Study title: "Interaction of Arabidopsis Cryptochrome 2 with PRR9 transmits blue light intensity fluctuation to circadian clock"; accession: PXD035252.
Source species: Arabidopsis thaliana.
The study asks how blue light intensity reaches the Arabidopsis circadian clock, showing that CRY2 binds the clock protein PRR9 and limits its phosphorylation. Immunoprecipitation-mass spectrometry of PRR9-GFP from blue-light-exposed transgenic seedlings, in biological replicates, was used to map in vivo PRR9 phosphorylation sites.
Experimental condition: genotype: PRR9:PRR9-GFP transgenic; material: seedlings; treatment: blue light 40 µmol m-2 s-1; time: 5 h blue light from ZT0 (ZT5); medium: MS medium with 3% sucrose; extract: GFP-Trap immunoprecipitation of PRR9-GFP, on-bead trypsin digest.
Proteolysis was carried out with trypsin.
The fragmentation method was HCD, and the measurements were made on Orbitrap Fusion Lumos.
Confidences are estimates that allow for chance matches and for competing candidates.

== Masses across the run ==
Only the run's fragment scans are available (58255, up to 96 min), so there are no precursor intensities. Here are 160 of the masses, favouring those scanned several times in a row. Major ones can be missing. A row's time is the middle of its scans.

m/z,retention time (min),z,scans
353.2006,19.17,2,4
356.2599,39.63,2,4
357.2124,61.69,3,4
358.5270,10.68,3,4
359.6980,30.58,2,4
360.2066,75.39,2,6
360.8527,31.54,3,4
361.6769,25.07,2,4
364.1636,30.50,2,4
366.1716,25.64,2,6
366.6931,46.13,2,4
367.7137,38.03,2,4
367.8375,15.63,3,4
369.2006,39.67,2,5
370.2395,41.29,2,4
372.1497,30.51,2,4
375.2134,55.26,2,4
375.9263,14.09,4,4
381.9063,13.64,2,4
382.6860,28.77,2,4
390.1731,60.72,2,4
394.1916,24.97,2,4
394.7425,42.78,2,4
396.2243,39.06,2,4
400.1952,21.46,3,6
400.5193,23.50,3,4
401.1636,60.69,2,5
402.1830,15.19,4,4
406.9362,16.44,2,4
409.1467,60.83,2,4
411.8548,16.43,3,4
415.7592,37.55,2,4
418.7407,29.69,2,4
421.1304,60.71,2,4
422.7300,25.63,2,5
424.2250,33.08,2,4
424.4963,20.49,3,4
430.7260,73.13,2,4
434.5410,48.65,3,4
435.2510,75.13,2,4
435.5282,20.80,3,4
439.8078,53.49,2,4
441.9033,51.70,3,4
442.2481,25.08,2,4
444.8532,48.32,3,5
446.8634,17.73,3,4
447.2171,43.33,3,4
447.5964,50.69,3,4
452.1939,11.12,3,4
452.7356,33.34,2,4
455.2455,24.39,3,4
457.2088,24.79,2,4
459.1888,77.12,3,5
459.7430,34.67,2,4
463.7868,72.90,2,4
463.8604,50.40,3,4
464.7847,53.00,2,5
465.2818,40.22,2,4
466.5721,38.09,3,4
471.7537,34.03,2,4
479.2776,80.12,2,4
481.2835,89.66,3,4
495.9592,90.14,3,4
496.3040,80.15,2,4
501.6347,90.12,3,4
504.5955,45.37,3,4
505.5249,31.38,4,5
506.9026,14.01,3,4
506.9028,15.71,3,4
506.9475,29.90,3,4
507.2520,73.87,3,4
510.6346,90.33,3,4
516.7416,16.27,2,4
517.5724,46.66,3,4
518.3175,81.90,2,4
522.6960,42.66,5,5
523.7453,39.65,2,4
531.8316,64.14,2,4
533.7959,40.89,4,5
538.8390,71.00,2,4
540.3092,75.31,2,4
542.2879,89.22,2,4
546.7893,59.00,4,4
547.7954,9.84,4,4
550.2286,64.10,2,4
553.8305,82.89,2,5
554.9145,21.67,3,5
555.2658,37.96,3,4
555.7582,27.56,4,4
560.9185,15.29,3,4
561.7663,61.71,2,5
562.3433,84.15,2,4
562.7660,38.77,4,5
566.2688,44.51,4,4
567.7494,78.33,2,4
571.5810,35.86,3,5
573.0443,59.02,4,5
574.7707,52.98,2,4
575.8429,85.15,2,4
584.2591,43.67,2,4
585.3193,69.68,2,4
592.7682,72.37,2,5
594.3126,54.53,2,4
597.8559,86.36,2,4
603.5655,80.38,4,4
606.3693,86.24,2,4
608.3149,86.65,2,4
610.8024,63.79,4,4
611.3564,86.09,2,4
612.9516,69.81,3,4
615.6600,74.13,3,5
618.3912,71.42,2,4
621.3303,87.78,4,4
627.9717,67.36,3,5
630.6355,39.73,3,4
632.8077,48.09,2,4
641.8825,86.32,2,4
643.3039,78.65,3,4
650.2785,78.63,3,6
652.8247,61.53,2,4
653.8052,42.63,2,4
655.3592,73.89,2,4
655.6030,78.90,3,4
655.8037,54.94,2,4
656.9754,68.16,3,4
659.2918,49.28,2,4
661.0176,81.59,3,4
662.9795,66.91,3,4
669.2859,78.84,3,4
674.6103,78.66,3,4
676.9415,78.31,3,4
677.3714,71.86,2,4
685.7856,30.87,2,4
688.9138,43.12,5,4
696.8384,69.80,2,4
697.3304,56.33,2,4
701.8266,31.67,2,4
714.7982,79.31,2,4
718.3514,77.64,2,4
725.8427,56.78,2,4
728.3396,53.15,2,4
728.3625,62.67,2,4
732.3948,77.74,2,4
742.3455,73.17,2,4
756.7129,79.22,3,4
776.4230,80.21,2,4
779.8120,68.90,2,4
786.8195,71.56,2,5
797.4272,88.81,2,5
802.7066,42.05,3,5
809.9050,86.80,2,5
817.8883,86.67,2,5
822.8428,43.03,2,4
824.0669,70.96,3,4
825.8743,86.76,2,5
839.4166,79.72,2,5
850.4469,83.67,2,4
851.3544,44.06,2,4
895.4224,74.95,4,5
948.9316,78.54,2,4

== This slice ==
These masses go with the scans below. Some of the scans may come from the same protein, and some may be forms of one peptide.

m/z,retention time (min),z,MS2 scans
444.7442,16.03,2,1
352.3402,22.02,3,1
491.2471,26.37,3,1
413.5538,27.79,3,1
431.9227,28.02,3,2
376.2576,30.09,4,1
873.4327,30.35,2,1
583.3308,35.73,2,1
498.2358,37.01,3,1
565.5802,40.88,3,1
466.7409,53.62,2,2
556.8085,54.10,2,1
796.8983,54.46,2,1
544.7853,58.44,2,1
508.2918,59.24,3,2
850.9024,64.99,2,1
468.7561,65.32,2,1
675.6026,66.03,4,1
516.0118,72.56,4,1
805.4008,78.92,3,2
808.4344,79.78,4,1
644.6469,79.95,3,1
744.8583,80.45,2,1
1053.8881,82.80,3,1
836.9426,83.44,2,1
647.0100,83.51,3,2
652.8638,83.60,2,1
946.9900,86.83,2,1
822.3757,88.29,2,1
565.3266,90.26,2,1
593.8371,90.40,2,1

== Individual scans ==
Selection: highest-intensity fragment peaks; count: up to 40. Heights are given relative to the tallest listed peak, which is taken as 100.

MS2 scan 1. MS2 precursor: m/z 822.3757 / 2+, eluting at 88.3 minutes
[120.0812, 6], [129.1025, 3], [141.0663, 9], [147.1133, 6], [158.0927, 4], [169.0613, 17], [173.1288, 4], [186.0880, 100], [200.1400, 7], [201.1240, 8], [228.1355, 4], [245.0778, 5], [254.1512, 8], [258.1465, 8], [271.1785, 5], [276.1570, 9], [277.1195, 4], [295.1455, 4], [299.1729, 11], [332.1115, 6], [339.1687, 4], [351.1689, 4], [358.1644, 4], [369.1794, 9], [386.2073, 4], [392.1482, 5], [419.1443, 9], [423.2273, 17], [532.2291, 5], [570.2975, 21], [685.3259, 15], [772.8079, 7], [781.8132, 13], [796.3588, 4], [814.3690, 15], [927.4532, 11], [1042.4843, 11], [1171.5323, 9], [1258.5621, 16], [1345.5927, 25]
Suggested sequence: ANISSEDIEDFFEK 99%
Annotated peaks: {"147.11": "y_1+", "276.16": "y_2+", "423.23": "y_3+", "570.30": "y_4+", "685.33": "y_5+", "814.37": "y_6+", "927.45": "y_7+", "1042.48": "y_8+", "1171.53": "y_9+", "1258.56": "y_10+", "1345.59": "y_11+", "186.09": "b_2+", "299.17": "b_3+", "386.21": "b_4+", "129.10": "y_1-H2O+", "258.15": "y_2-H2O+", "796.36": "y_6-H2O+", "169.06": "b_2-NH3+", "369.18": "b_4-NH3+", "158.09": "a_2+", "271.18": "a_3+", "173.13": "int IS-CO", "200.14": "int NI-CO", "201.12": "int IS", "228.14": "int NI", "245.08": "int ED", "277.12": "int FE", "295.15": "int FF", "332.11": "int SED", "358.16": "int EDI", "392.15": "int EDF", "419.14": "int SSED", "120.08": "imm. F"}

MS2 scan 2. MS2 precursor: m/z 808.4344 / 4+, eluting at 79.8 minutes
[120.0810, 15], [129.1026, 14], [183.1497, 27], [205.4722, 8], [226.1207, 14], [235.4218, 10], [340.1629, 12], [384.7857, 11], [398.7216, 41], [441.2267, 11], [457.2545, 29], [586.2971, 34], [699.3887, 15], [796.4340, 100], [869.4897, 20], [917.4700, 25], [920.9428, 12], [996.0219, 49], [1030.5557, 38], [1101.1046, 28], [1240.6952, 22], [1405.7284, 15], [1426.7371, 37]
Suggested sequence: KVAASASSSQLPLPQNPKPSADFLPLEGGPAR 90%
Annotated peaks: {"457.25": "y_5+", "586.30": "y_6+", "699.39": "y_7+", "796.43": "y_8+", "398.72": "y_8++", "1426.74": "y_14+", "996.02": "y_19++", "1101.10": "y_21++", "917.47": "b_10+", "1030.56": "b_11+", "1240.70": "b_13+", "226.12": "int PQ", "340.16": "int PQN", "120.08": "imm. F"}

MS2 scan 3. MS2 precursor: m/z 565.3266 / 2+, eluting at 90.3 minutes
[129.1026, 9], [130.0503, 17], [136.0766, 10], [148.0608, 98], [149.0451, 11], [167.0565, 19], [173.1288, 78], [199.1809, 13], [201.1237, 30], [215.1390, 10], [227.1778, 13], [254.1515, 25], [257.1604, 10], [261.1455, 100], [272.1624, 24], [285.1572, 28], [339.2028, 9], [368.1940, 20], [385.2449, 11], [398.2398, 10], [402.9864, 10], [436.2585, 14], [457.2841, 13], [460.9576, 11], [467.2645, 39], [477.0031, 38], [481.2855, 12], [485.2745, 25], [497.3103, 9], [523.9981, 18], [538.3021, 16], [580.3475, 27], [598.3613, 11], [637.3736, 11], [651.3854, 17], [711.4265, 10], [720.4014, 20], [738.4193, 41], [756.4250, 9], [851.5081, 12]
Suggested sequence: TVGAGVIGTILE 98%
Annotated peaks: {"148.06": "y_1+", "261.15": "y_2+", "201.12": "b_2+", "485.27": "b_6+", "598.36": "b_7+", "756.43": "b_9+", "130.05": "y_1-H2O+", "368.19": "b_5-H2O+", "467.26": "b_6-H2O+", "580.35": "b_7-H2O+", "637.37": "b_8-H2O+", "738.42": "b_9-H2O+", "851.51": "b_10-H2O+", "173.13": "a_2+", "199.18": "int IL-CO", "215.14": "int TI", "227.18": "int IL", "254.15": "int IGT-H2O", "272.16": "int IGT", "285.16": "int VGAG", "385.24": "int IGTI"}

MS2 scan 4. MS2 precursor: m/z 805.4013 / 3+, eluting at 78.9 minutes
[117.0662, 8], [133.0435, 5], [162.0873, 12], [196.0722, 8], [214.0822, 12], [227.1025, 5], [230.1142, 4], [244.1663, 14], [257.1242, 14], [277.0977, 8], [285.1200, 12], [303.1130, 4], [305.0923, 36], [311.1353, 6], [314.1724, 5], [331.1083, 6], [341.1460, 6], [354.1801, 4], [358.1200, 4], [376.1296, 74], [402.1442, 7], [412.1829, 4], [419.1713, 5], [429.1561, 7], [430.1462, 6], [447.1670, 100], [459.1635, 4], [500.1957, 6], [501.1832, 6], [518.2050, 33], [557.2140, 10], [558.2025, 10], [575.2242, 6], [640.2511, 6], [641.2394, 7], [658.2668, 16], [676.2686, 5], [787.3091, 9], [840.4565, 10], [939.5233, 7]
Suggested sequence: IEAAGIEYEC[Carbamidomethyl]PELVGNTQPVPK 60%
Annotated peaks: {"244.17": "y_2+", "840.46": "y_8+", "939.52": "y_9+", "314.17": "b_3+", "133.04": "imm. C(cam)"}

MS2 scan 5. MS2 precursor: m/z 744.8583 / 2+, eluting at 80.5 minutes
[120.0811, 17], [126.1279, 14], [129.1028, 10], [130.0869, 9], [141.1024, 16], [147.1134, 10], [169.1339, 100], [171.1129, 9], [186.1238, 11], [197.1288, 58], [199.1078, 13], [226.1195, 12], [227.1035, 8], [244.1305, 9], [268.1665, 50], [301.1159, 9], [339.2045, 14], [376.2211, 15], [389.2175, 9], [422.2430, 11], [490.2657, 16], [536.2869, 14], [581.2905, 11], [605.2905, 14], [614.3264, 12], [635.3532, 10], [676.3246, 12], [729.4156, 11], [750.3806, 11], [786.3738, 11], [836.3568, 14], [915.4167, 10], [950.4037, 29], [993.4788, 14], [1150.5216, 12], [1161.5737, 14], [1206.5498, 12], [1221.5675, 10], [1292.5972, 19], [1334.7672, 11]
Suggested sequence: EPTPAGWDVFNQK 99%
Annotated peaks: {"147.11": "y_1+", "389.22": "y_3+", "536.29": "y_4+", "635.35": "y_5+", "750.38": "y_6+", "993.48": "y_8+", "1161.57": "y_10+", "581.29": "y_10++", "227.10": "b_2+", "129.10": "y_1-H2O+", "130.09": "y_1-NH3+", "836.36": "b_8-H2O+", "199.11": "a_2+", "226.12": "int PAG", "120.08": "imm. F"}

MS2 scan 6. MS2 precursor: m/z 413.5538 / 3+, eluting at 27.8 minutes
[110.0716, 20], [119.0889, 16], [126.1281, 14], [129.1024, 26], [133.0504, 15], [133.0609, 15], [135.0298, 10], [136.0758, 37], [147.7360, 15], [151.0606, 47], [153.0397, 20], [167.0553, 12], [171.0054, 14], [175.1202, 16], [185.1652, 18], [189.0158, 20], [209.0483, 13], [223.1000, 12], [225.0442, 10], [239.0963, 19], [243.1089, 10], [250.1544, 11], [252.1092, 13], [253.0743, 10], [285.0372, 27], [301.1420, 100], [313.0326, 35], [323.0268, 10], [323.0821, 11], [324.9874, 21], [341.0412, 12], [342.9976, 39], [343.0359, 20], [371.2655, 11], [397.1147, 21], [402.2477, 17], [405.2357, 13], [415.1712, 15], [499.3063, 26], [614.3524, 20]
Suggested sequence: YNHPLNPQVR at M+1 55%
Annotated peaks: {"175.12": "y_1+", "402.25": "y_3+", "499.31": "y_4+", "250.15": "y_4++", "415.17": "b_3+", "110.07": "imm. H", "136.08": "imm. Y"}

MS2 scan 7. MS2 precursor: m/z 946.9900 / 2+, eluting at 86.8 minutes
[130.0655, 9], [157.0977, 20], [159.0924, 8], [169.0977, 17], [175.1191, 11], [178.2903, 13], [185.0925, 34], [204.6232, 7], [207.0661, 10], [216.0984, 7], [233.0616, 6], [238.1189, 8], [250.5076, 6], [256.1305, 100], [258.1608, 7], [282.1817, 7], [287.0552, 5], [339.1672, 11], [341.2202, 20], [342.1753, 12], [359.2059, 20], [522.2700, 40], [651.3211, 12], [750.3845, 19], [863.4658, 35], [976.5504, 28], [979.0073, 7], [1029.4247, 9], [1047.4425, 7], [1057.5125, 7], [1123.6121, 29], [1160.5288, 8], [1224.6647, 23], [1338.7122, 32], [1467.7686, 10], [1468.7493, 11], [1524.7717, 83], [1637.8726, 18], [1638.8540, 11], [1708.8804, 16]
Suggested sequence: SPAIGENTFILVEYPSR 99%
Annotated peaks: {"175.12": "y_1+", "359.21": "y_3+", "522.27": "y_4+", "651.32": "y_5+", "750.38": "y_6+", "863.47": "y_7+", "976.55": "y_8+", "1123.61": "y_9+", "1224.66": "y_10+", "1338.71": "y_11+", "1467.77": "y_12+", "1524.77": "y_13+", "1637.87": "y_14+", "1708.88": "y_15+", "185.09": "b_2+", "256.13": "b_3+", "342.18": "y_3-NH3+", "238.12": "b_3-H2O+", "157.10": "a_2+", "169.10": "int PA", "216.10": "int NT", "282.18": "int PAI"}

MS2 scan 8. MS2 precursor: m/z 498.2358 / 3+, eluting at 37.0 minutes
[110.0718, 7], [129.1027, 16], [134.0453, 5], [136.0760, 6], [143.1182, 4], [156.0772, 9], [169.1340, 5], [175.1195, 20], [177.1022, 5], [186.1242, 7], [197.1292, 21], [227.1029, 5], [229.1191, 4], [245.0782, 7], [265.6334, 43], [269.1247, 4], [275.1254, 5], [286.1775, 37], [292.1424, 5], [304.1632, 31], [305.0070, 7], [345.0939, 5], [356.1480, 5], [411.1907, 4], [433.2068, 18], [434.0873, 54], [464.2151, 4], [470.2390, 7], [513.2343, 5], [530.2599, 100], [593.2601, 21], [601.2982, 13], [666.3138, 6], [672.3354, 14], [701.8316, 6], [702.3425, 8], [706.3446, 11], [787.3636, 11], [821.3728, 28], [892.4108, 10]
Suggested sequence: [Carbamidomethyl]-KYDEIDAAPEER 75%; else KYD[Carbamidomethyl]EIDAAPEER 5%
The doubt is over which residue is modified.
Annotated peaks, taking the likeliest candidate: {"175.12": "y_1+", "304.16": "y_2+", "433.21": "y_3+", "530.26": "y_4+", "265.63": "y_4++", "601.30": "y_5+", "672.34": "y_6+", "787.36": "y_7+", "186.12": "b_1+", "464.22": "b_3+", "593.26": "b_4+", "706.34": "b_5+", "821.37": "b_6+", "411.19": "b_6++", "892.41": "b_7+", "513.23": "y_4-NH3+", "227.10": "int PE", "229.12": "int ID", "245.08": "int DE", "356.15": "int PEE", "136.08": "imm. Y"}

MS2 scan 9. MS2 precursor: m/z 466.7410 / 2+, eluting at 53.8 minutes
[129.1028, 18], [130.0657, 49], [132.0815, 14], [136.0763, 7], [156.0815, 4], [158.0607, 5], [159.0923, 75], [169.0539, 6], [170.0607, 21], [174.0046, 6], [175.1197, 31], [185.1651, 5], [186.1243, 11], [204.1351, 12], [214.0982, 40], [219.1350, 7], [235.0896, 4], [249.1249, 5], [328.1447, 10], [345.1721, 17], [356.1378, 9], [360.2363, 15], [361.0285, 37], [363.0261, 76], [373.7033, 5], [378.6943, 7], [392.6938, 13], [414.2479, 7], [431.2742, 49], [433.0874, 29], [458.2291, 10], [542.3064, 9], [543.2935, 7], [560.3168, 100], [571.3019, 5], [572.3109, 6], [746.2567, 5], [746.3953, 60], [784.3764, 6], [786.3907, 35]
Suggested sequence: WWEAGKR 99%
Annotated peaks: {"175.12": "y_1+", "360.24": "y_3+", "431.27": "y_4+", "560.32": "y_5+", "746.40": "y_6+", "373.70": "y_6++", "414.25": "y_4-NH3+", "542.31": "y_5-H2O+", "543.29": "y_5-NH3+", "345.17": "a_2+", "458.23": "p-NH3++", "186.12": "int GK", "159.09": "imm. W"}

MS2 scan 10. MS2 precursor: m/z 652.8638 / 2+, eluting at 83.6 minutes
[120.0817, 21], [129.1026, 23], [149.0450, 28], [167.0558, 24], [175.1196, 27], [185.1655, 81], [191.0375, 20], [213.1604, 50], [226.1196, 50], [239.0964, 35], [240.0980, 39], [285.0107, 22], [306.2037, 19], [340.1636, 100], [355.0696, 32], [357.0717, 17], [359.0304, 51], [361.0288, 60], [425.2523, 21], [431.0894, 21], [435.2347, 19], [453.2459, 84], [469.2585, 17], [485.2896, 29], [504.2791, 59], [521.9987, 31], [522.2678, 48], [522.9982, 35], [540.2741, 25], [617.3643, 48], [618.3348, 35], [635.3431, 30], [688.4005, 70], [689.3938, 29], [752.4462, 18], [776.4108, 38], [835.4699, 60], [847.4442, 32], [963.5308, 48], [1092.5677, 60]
Suggested sequence: VLEQFAISLER 99%
Annotated peaks: {"175.12": "y_1+", "504.28": "y_4+", "617.36": "y_5+", "688.40": "y_6+", "835.47": "y_7+", "963.53": "y_8+", "1092.57": "y_9+", "213.16": "b_2+", "185.17": "a_2+", "120.08": "imm. F"}

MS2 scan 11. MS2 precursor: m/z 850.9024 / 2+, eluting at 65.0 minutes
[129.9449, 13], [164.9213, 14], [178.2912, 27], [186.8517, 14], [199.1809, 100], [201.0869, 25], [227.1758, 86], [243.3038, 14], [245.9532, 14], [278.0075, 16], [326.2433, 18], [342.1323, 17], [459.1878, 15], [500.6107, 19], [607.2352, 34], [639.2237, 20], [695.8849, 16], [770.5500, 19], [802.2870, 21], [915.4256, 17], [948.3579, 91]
Suggested sequence: IIVAENLPEDHC[Carbamidomethyl]YQ 85%
Annotated peaks: {"607.24": "y_4+", "948.36": "y_7+", "227.18": "b_2+", "326.24": "b_3+", "199.18": "a_2+", "201.09": "int AE", "342.13": "int PED", "639.22": "int PEDHC[Carbamidomethyl]", "802.29": "int PEDHC[Carbamidomethyl]Y"}

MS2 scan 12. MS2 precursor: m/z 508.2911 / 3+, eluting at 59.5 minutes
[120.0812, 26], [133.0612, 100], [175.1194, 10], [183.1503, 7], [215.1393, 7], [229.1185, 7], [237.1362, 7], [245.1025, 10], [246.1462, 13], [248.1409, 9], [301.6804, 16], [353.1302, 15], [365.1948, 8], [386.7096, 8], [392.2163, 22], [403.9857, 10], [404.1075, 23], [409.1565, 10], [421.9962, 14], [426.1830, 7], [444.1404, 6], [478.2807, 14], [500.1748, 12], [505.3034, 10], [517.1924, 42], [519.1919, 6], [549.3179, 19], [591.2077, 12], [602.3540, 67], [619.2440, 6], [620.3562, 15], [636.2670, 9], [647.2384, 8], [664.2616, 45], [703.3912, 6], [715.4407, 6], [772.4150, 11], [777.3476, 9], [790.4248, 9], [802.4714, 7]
Suggested sequence: HVQLAATSLPISGTK 99%
Annotated peaks: {"392.22": "y_4+", "505.30": "y_5+", "602.35": "y_6+", "301.68": "y_6++", "715.44": "y_7+", "802.47": "y_8+", "237.14": "b_2+", "365.19": "b_3+", "478.28": "b_4+", "549.32": "b_5+", "620.36": "b_6+", "703.39": "b_7-H2O+", "790.42": "b_8-H2O+"}

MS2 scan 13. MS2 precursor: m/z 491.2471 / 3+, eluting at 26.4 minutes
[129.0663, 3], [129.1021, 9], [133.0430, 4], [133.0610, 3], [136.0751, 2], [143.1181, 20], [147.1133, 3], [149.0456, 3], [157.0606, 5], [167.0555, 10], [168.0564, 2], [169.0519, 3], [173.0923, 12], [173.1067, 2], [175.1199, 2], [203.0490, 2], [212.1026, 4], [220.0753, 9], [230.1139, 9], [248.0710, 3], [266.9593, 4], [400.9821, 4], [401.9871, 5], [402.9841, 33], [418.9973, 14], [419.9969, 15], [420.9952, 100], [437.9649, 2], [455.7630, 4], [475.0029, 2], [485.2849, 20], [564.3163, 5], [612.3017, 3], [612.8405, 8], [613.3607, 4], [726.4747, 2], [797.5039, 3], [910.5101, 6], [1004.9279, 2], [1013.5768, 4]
Suggested sequence: C[Carbamidomethyl]SPNSEALKPVNR 99%
Annotated peaks: {"175.12": "y_1+", "485.28": "y_4+", "797.50": "y_7+", "1013.58": "y_9+", "564.32": "y_10++", "612.84": "y_11++", "248.07": "b_2+", "133.04": "a_1+", "220.08": "a_2+"}

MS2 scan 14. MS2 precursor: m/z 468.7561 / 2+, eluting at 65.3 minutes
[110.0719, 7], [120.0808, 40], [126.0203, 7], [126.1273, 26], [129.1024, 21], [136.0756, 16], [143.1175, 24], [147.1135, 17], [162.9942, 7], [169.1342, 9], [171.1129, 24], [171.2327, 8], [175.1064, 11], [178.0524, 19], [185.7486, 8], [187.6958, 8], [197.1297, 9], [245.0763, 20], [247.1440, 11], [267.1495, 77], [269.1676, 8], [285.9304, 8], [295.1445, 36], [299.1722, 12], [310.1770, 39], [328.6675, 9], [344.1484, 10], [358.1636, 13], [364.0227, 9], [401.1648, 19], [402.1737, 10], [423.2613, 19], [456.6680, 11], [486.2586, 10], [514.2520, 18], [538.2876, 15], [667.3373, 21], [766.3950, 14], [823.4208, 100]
Suggested sequence: IGVEDLYK 99%
Annotated peaks: {"147.11": "y_1+", "310.18": "y_2+", "423.26": "y_3+", "538.29": "y_4+", "667.34": "y_5+", "766.40": "y_6+", "823.42": "y_7+", "171.11": "b_2+", "514.25": "b_5+", "129.10": "y_1-H2O+", "143.12": "a_2+", "486.26": "a_5+", "245.08": "int ED", "344.15": "int VED", "358.16": "int EDL", "401.16": "int GVED", "136.08": "imm. Y"}

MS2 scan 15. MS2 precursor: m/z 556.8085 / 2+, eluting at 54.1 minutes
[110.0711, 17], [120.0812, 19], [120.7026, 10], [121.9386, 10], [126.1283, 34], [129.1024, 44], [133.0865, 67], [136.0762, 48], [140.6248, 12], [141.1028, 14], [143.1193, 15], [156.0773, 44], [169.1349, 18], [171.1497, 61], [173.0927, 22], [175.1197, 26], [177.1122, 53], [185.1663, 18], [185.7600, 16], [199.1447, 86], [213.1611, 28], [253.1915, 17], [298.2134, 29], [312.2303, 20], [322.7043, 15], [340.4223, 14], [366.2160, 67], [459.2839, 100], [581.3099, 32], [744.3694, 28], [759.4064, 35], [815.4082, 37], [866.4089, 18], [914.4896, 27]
Suggested sequence: VVVAYGGTPIH 99%
Annotated peaks: {"156.08": "y_1+", "366.22": "y_3+", "581.31": "y_6+", "744.37": "y_7+", "815.41": "y_8+", "199.14": "b_2+", "298.21": "b_3+", "171.15": "a_2+", "110.07": "imm. H", "136.08": "imm. Y"}

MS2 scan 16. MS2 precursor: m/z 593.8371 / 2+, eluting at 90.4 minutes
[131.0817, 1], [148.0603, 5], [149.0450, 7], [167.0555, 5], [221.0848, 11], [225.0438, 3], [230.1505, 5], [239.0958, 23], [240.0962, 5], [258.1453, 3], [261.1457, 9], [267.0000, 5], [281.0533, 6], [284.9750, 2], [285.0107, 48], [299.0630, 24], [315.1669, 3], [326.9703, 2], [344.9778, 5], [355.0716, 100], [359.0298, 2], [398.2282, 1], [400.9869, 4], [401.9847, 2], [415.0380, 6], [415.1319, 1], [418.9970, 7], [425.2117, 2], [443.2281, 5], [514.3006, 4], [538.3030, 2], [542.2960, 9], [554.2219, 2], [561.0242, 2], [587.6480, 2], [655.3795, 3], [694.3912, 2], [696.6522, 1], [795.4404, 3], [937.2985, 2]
Relative to scan 3, this peptide measures about 57.02 Da heavier. The peaks in common include scan 3's y_1+ and y_2+. Moved by the same mass: that scan's b_2+ to 258.15, b_6+ to 542.30, b_7+ to 655.38.
Suggested sequence: [Carbamidomethyl]-TVGAGVIGTILE 70%
Annotated peaks: {"148.06": "y_1+", "261.15": "y_2+", "258.15": "b_2+", "315.17": "b_3+", "443.23": "b_5+", "542.30": "b_6+", "655.38": "b_7+", "425.21": "b_5-H2O+", "694.39": "b_8-H2O+", "795.44": "b_9-H2O+", "131.08": "a_1+", "230.15": "a_2+", "514.30": "a_6+"}

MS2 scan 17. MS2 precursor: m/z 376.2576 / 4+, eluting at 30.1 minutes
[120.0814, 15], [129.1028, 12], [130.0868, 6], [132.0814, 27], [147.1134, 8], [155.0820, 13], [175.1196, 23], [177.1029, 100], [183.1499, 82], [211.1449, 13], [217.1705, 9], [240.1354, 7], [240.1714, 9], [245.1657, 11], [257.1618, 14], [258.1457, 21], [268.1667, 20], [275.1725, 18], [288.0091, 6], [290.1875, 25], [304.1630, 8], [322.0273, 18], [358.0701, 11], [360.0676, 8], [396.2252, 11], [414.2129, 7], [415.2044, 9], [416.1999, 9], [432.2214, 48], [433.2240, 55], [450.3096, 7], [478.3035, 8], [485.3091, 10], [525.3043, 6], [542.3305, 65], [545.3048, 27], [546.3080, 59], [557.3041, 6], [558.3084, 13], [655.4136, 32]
Suggested sequence: unknown

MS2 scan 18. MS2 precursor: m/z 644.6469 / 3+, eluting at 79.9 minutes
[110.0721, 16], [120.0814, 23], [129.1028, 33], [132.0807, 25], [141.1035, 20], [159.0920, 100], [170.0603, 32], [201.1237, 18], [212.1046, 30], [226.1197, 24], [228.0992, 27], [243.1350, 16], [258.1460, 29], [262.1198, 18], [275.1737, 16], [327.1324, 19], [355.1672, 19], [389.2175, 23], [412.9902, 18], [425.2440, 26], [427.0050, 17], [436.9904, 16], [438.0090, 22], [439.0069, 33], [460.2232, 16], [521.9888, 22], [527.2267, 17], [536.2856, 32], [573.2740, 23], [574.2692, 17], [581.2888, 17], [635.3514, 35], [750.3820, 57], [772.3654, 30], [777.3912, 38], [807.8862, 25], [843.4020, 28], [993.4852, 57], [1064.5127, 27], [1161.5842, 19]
Compared with scan 5, the neutral mass is about 443.22 Da heavier. Recurring here: that scan's y_3+, y_4+, y_5+, y_6+, y_8+, y_10+ and y_10++.
Suggested sequence: WEKEPTPAGWDVFNQK 99%
Annotated peaks: {"275.17": "y_2+", "389.22": "y_3+", "536.29": "y_4+", "635.35": "y_5+", "750.38": "y_6+", "993.49": "y_8+", "1064.51": "y_9+", "1161.58": "y_10+", "581.29": "y_10++", "573.27": "b_4+", "772.37": "b_13++", "129.10": "y_1-H2O+", "258.15": "y_2-NH3+", "460.22": "y_7-NH3++", "226.12": "int PAG", "262.12": "int FN", "527.23": "int PAGWD", "120.08": "imm. F", "159.09": "imm. W"}

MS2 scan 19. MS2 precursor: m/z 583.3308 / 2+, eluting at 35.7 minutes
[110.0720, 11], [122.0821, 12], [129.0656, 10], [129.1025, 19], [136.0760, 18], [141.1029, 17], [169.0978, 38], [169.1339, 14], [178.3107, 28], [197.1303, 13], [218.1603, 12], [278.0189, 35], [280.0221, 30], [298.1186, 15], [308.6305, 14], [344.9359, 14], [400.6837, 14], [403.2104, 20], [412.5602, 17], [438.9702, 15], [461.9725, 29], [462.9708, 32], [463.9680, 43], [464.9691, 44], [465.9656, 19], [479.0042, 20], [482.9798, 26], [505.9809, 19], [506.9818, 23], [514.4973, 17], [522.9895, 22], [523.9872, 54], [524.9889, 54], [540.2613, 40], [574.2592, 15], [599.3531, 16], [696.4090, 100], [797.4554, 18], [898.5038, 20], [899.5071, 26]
Suggested sequence: APVTTPPLQNK 99%
Annotated peaks: {"599.35": "y_5+", "696.41": "y_6+", "797.46": "y_7+", "898.50": "y_8+", "169.10": "b_2+", "129.10": "y_1-H2O+", "141.10": "a_2+"}

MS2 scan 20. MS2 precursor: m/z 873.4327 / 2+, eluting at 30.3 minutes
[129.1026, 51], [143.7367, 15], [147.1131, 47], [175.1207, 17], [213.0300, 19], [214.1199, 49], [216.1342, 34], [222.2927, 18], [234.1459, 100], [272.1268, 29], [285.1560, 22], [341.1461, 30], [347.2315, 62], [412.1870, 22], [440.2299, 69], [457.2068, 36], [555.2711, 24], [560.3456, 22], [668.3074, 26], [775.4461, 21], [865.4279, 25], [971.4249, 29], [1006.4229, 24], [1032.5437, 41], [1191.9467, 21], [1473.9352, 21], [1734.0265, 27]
Suggested sequence: GDVNAEKEQTNNVLSK 99%
Annotated peaks: {"147.11": "y_1+", "234.15": "y_2+", "347.23": "y_3+", "560.35": "y_5+", "775.45": "y_7+", "1032.54": "y_9+", "272.13": "b_3+", "457.21": "b_5+", "129.10": "y_1-H2O+", "216.13": "y_2-H2O+", "214.12": "int VN", "285.16": "int VNA"}

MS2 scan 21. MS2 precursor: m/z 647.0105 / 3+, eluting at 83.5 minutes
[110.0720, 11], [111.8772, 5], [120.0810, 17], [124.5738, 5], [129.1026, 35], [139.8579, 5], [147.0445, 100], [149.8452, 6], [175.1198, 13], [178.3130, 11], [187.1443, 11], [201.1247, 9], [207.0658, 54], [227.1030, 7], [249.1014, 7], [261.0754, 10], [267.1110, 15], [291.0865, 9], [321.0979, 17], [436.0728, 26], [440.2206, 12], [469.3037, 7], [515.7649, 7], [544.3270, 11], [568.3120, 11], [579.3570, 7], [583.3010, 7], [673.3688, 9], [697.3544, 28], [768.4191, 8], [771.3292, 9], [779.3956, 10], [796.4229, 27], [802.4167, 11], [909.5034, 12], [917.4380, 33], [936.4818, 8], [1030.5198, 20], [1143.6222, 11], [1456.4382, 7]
Suggested sequence: DLKPENVLIDEEFHLK 99%
Annotated peaks: {"544.33": "y_4+", "673.37": "y_5+", "802.42": "y_6+", "917.44": "y_7+", "1030.52": "y_8+", "515.76": "y_8++", "1143.62": "y_9+", "583.30": "b_5+", "697.35": "b_6+", "796.42": "b_7+", "909.50": "b_8+", "129.10": "y_1-H2O+", "779.40": "b_7-NH3+", "201.12": "a_2+", "110.07": "imm. H", "120.08": "imm. F"}

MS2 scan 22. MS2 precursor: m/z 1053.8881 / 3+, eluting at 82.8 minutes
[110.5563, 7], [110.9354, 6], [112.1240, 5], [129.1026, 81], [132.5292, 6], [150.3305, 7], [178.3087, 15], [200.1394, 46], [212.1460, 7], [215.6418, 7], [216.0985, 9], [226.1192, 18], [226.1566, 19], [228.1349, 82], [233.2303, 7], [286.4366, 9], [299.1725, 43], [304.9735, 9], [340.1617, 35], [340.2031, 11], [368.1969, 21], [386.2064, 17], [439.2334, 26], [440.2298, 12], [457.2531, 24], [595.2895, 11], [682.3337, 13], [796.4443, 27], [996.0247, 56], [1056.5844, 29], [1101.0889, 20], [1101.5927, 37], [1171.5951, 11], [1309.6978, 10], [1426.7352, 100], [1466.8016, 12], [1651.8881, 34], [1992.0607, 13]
Suggested sequence: [Carbamidomethyl]-VAASASSSQLPLPQNPKPSADFLPLEGGPAR 40%
Annotated peaks: {"457.25": "y_5+", "1056.58": "y_10+", "1426.74": "y_14+", "1651.89": "y_16+", "996.02": "y_19++", "1101.09": "y_21++", "228.13": "b_2+", "299.17": "b_3+", "386.21": "b_4+", "440.23": "y_5-NH3+", "368.20": "b_4-H2O+", "439.23": "b_5-H2O+", "129.10": "a_1+", "200.14": "a_2+", "216.10": "int SQ", "226.12": "int PQ", "226.16": "int PK", "340.16": "int PQN", "1101.59": "y_21++ isotope"}

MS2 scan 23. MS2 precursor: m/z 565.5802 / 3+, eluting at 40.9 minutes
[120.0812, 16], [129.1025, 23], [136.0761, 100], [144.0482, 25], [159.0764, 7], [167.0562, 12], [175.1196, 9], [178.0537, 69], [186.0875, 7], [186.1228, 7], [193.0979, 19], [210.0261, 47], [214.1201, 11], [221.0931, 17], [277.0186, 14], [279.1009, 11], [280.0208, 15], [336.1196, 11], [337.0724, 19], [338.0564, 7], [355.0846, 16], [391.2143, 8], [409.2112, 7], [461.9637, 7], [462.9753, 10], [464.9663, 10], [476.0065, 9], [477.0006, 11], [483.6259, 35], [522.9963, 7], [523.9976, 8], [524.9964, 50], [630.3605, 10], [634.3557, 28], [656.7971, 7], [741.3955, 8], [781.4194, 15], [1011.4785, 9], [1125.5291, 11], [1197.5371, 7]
Suggested sequence: YGYDANDDFGSQSKK 90%
Annotated peaks: {"634.36": "y_6+", "781.42": "y_7+", "391.21": "y_7++", "1011.48": "y_9+", "1125.53": "y_10+", "221.09": "b_2+", "129.10": "y_1-H2O+", "193.10": "a_2+", "336.12": "int GYD", "120.08": "imm. F", "136.08": "imm. Y"}

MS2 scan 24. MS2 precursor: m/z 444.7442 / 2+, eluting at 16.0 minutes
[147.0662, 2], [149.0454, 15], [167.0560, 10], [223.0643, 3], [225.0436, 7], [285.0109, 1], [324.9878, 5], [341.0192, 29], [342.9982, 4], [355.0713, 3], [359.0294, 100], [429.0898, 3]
Suggested sequence: unknown

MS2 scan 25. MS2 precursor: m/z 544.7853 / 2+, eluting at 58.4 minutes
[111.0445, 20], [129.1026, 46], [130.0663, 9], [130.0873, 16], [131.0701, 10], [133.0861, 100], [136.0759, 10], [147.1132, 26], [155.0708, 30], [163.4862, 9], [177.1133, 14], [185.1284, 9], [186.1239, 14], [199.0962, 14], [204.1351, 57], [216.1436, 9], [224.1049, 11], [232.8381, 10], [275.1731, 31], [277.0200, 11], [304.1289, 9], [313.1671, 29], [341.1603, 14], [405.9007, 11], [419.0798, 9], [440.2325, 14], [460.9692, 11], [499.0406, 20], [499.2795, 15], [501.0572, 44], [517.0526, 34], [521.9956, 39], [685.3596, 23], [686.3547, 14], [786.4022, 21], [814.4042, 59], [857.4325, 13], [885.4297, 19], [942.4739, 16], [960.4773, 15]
Suggested sequence: [Carbamidomethyl]-RVWWEAGK 60%
Annotated peaks: {"147.11": "y_1+", "204.14": "y_2+", "275.17": "y_3+", "499.28": "b_3+", "685.36": "b_4+", "814.40": "b_5+", "129.10": "y_1-H2O+", "130.09": "y_1-NH3+", "186.12": "y_2-H2O+", "857.43": "y_7-H2O+", "786.40": "a_5+"}

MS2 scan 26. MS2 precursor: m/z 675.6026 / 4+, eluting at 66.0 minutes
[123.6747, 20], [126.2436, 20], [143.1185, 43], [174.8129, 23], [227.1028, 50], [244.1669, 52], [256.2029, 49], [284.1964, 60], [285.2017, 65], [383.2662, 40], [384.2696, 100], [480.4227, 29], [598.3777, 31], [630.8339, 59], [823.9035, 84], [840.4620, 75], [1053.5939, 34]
Suggested sequence: KRIEAAGIEYEC[Carbamidomethyl]PELVGNTQPVPK at M+1 90%
Annotated peaks: {"244.17": "y_2+", "840.46": "y_8+", "285.20": "b_2+", "598.38": "b_5+", "630.83": "b_11++", "823.90": "b_14++", "227.10": "int PE"}

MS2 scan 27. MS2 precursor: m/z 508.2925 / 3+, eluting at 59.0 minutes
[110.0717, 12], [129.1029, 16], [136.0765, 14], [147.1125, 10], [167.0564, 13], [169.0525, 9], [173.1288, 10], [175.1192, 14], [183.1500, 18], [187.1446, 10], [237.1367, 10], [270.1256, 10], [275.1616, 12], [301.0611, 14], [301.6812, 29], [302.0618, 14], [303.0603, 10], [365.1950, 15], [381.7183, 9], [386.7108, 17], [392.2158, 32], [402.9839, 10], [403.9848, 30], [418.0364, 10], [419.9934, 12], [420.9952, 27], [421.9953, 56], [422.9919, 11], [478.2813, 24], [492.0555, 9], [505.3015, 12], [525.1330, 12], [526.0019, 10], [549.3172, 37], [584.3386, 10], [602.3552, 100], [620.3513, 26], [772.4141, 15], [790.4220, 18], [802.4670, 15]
Same precursor as scan 12 and at about the same time. Shared peaks include that scan's b_4+, b_5+, b_6+, y_4+, y_5+, y_6+, y_6++ and y_8+.
Suggested sequence: HVQLAATSLPISGTK 99%
Annotated peaks: {"147.11": "y_1+", "392.22": "y_4+", "505.30": "y_5+", "602.36": "y_6+", "301.68": "y_6++", "802.47": "y_8+", "237.14": "b_2+", "365.20": "b_3+", "478.28": "b_4+", "549.32": "b_5+", "275.16": "b_5++", "620.35": "b_6+", "129.10": "y_1-H2O+", "584.34": "y_6-H2O+", "790.42": "b_8-H2O+", "110.07": "imm. H"}

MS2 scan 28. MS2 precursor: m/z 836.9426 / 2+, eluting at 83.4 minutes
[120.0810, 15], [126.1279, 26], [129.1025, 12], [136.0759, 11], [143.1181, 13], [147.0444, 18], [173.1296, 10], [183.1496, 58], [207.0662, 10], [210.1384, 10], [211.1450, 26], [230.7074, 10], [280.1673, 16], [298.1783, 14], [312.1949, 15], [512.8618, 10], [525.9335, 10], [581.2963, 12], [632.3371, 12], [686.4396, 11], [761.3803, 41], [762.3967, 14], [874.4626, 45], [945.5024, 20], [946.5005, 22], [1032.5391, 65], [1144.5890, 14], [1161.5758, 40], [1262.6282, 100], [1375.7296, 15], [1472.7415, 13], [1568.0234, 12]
Suggested sequence: ISPITESAIEELQSR 99%
Annotated peaks: {"632.34": "y_5+", "761.38": "y_6+", "874.46": "y_7+", "945.50": "y_8+", "1032.54": "y_9+", "1161.58": "y_10+", "581.30": "y_10++", "1262.63": "y_11+", "1375.73": "y_12+", "1472.74": "y_13+", "298.18": "b_3+", "280.17": "b_3-H2O+", "173.13": "a_2+", "183.15": "int PI-CO", "211.15": "int PI", "312.19": "int PIT", "946.50": "y_8+ isotope"}

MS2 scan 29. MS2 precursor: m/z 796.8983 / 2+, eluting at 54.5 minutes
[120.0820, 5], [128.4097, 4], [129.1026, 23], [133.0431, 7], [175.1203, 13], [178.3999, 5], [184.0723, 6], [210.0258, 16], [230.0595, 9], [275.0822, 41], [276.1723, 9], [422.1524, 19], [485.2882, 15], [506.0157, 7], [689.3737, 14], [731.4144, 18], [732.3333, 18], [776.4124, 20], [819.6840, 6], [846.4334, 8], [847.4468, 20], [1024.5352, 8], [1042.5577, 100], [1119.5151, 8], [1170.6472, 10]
Suggested sequence: C[Carbamidomethyl]NFKPVDSVQIER at M+1 99%
Annotated peaks: {"175.12": "y_1+", "731.41": "y_6+", "846.43": "y_7+", "1042.56": "y_9+", "1170.65": "y_10+", "275.08": "b_2+", "422.15": "b_3+", "1024.54": "y_9-H2O+", "133.04": "a_1+", "276.17": "int FK", "120.08": "imm. F"}

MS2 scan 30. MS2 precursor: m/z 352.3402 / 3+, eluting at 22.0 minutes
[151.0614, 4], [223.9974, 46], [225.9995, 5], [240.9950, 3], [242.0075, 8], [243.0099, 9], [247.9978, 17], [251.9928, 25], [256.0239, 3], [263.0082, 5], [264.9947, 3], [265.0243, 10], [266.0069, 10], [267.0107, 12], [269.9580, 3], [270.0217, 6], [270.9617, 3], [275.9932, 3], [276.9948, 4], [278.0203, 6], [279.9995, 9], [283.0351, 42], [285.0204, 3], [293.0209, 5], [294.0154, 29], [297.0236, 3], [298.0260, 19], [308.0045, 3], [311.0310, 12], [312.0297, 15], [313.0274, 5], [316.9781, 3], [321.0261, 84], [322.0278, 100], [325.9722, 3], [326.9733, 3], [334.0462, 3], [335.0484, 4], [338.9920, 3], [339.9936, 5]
Suggested sequence: not identified

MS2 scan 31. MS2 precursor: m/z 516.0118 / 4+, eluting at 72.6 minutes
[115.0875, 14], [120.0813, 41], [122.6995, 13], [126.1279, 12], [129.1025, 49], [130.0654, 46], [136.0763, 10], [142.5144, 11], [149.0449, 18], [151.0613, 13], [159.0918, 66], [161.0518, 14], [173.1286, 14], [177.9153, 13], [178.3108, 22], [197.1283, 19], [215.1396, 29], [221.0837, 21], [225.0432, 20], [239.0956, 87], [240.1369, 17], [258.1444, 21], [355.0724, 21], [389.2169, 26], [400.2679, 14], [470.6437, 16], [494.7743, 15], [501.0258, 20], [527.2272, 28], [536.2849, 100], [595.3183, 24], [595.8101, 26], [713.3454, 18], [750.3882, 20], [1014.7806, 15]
Suggested sequence: KWEKEPTPAGWDVFNQK at M+1 90%
Annotated peaks: {"389.22": "y_3+", "536.28": "y_4+", "750.39": "y_6+", "713.35": "b_12++", "129.10": "y_1-H2O+", "258.14": "y_2-NH3+", "527.23": "int PAGWD", "120.08": "imm. F", "159.09": "imm. W"}

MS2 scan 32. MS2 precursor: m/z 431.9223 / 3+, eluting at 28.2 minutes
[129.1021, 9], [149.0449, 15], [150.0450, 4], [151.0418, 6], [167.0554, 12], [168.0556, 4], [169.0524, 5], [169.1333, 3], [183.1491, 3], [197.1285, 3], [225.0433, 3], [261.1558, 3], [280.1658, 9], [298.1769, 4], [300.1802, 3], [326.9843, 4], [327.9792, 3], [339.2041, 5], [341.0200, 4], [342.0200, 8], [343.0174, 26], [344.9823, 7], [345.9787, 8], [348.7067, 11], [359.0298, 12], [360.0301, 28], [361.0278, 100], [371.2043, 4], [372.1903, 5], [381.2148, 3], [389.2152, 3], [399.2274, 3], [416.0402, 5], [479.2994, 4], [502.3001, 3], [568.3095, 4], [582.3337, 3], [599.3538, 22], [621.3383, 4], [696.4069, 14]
Suggested sequence: KAPVTTPPLQNK 99%
Annotated peaks: {"261.16": "y_2+", "389.22": "y_3+", "502.30": "y_4+", "599.35": "y_5+", "300.18": "y_5++", "696.41": "y_6+", "348.71": "y_6++", "399.23": "y_7++", "129.10": "y_1-H2O+", "371.20": "y_3-H2O+", "372.19": "y_3-NH3+", "280.17": "b_3-NH3+", "479.30": "b_5-H2O+", "339.20": "b_7-H2O++", "298.18": "int PVT"}

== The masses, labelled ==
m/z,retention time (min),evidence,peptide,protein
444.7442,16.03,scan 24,unassigned,-
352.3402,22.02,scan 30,unassigned,-
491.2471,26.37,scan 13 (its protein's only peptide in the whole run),C[Carbamidomethyl]SPNSEALKPVNR,CHR4 (rests on one peptide)
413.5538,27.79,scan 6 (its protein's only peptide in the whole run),YNHPLNPQVR at M+1 (uncertain),"NADH dehydrogenase [ubiquinone] 1 alpha subcomplex assembly factor 3 (A0A178VD63), if the peptide is right (rests on one peptide)"
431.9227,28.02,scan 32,KAPVTTPPLQNK,AT5g04600/T32M21_200 (Q9LZ65)
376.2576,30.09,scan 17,unassigned,-
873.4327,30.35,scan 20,GDVNAEKEQTNNVLSK,At2g37990
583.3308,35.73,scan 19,APVTTPPLQNK,AT5g04600/T32M21_200 (Q9LZ65)
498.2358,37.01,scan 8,[Carbamidomethyl]-KYDEIDAAPEER (uncertain),"TUFA, if the peptide is right"
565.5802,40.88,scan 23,YGYDANDDFGSQSKK,rRNA methyltransferase YlbH (A0A384LNF8)
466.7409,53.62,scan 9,WWEAGKR,RPL28
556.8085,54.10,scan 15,VVVAYGGTPIH,RH11
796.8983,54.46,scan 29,C[Carbamidomethyl]NFKPVDSVQIER at M+1,AT5g04600/T32M21_200 (Q9LZ65)
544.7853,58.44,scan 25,[Carbamidomethyl]-RVWWEAGK (uncertain),"RPL28, if the peptide is right"
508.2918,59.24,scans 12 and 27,HVQLAATSLPISGTK,At2g37990
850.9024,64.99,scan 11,IIVAENLPEDHC[Carbamidomethyl]YQ,LARP6B
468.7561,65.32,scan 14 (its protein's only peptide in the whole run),IGVEDLYK,rRNA-processing protein FYV7 (A0A178V3M5) (rests on one peptide)
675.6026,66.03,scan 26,KRIEAAGIEYEC[Carbamidomethyl]PELVGNTQPVPK at M+1,AT5g04600/T32M21_200 (Q9LZ65)
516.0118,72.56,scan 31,KWEKEPTPAGWDVFNQK at M+1,Pre-mRNA-splicing factor SYF2 (A0A5S9WYU9)
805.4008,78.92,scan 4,IEAAGIEYEC[Carbamidomethyl]PELVGNTQPVPK (uncertain),"AT5g04600/T32M21_200 (Q9LZ65), if the peptide is right"
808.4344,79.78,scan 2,KVAASASSSQLPLPQNPKPSADFLPLEGGPAR,AT5g04600/T32M21_200 (Q9LZ65)
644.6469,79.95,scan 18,WEKEPTPAGWDVFNQK,Pre-mRNA-splicing factor SYF2 (A0A5S9WYU9)
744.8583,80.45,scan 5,EPTPAGWDVFNQK,Pre-mRNA-splicing factor SYF2 (A0A5S9WYU9)
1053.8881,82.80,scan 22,[Carbamidomethyl]-VAASASSSQLPLPQNPKPSADFLPLEGGPAR (only a guess),"AT5g04600/T32M21_200 (Q9LZ65), if the peptide is right"
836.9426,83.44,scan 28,ISPITESAIEELQSR,LARP6B
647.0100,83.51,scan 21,DLKPENVLIDEEFHLK,hypothetical protein (A0A178UNT9)
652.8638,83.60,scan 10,VLEQFAISLER,hypothetical protein (A0A178UNT9)
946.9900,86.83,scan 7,SPAIGENTFILVEYPSR,rRNA methyltransferase YlbH (A0A384LNF8)
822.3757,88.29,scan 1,ANISSEDIEDFFEK,At2g40430
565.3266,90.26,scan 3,TVGAGVIGTILE,TUFA
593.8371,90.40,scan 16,[Carbamidomethyl]-TVGAGVIGTILE (uncertain),"TUFA, if the peptide is right"

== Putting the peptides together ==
- Scans 2, 19, 26, 29 and 32: 5 peptides of AT5g04600/T32M21_200 (T32M21_200, Q9LZ65). These scans cover residues 15-58, 151-163 and 191-214 of its 222 residues. Scans 4 and 22 may belong here too.
- Scans 5, 18 and 31: 3 peptides of Pre-mRNA-splicing factor SYF2 (C24_LOCUS7879, A0A5S9WYU9). These scans cover residues 182-198 of its 314 residues.
- Scans 7 and 23: 2 peptides of rRNA methyltransferase YlbH (At3g28460, A0A384LNF8). These scans cover residues 69-83 and 261-277 of its 314 residues.
- Scans 10 and 21: 2 peptides of hypothetical protein (At5g58950, A0A178UNT9). These scans cover residues 335-350 and 462-472 of its 525 residues.
- Scans 11 and 28: 2 peptides of La-related protein 6B (LARP6B, O80567). These scans cover residues 271-299 of its 545 residues.
- Scans 12, 20 and 27: 2 peptides of Ribosome biogenesis regulatory protein homolog (At2g37990, Q9SH88). These scans cover residues 185-199 and 254-269 of its 318 residues.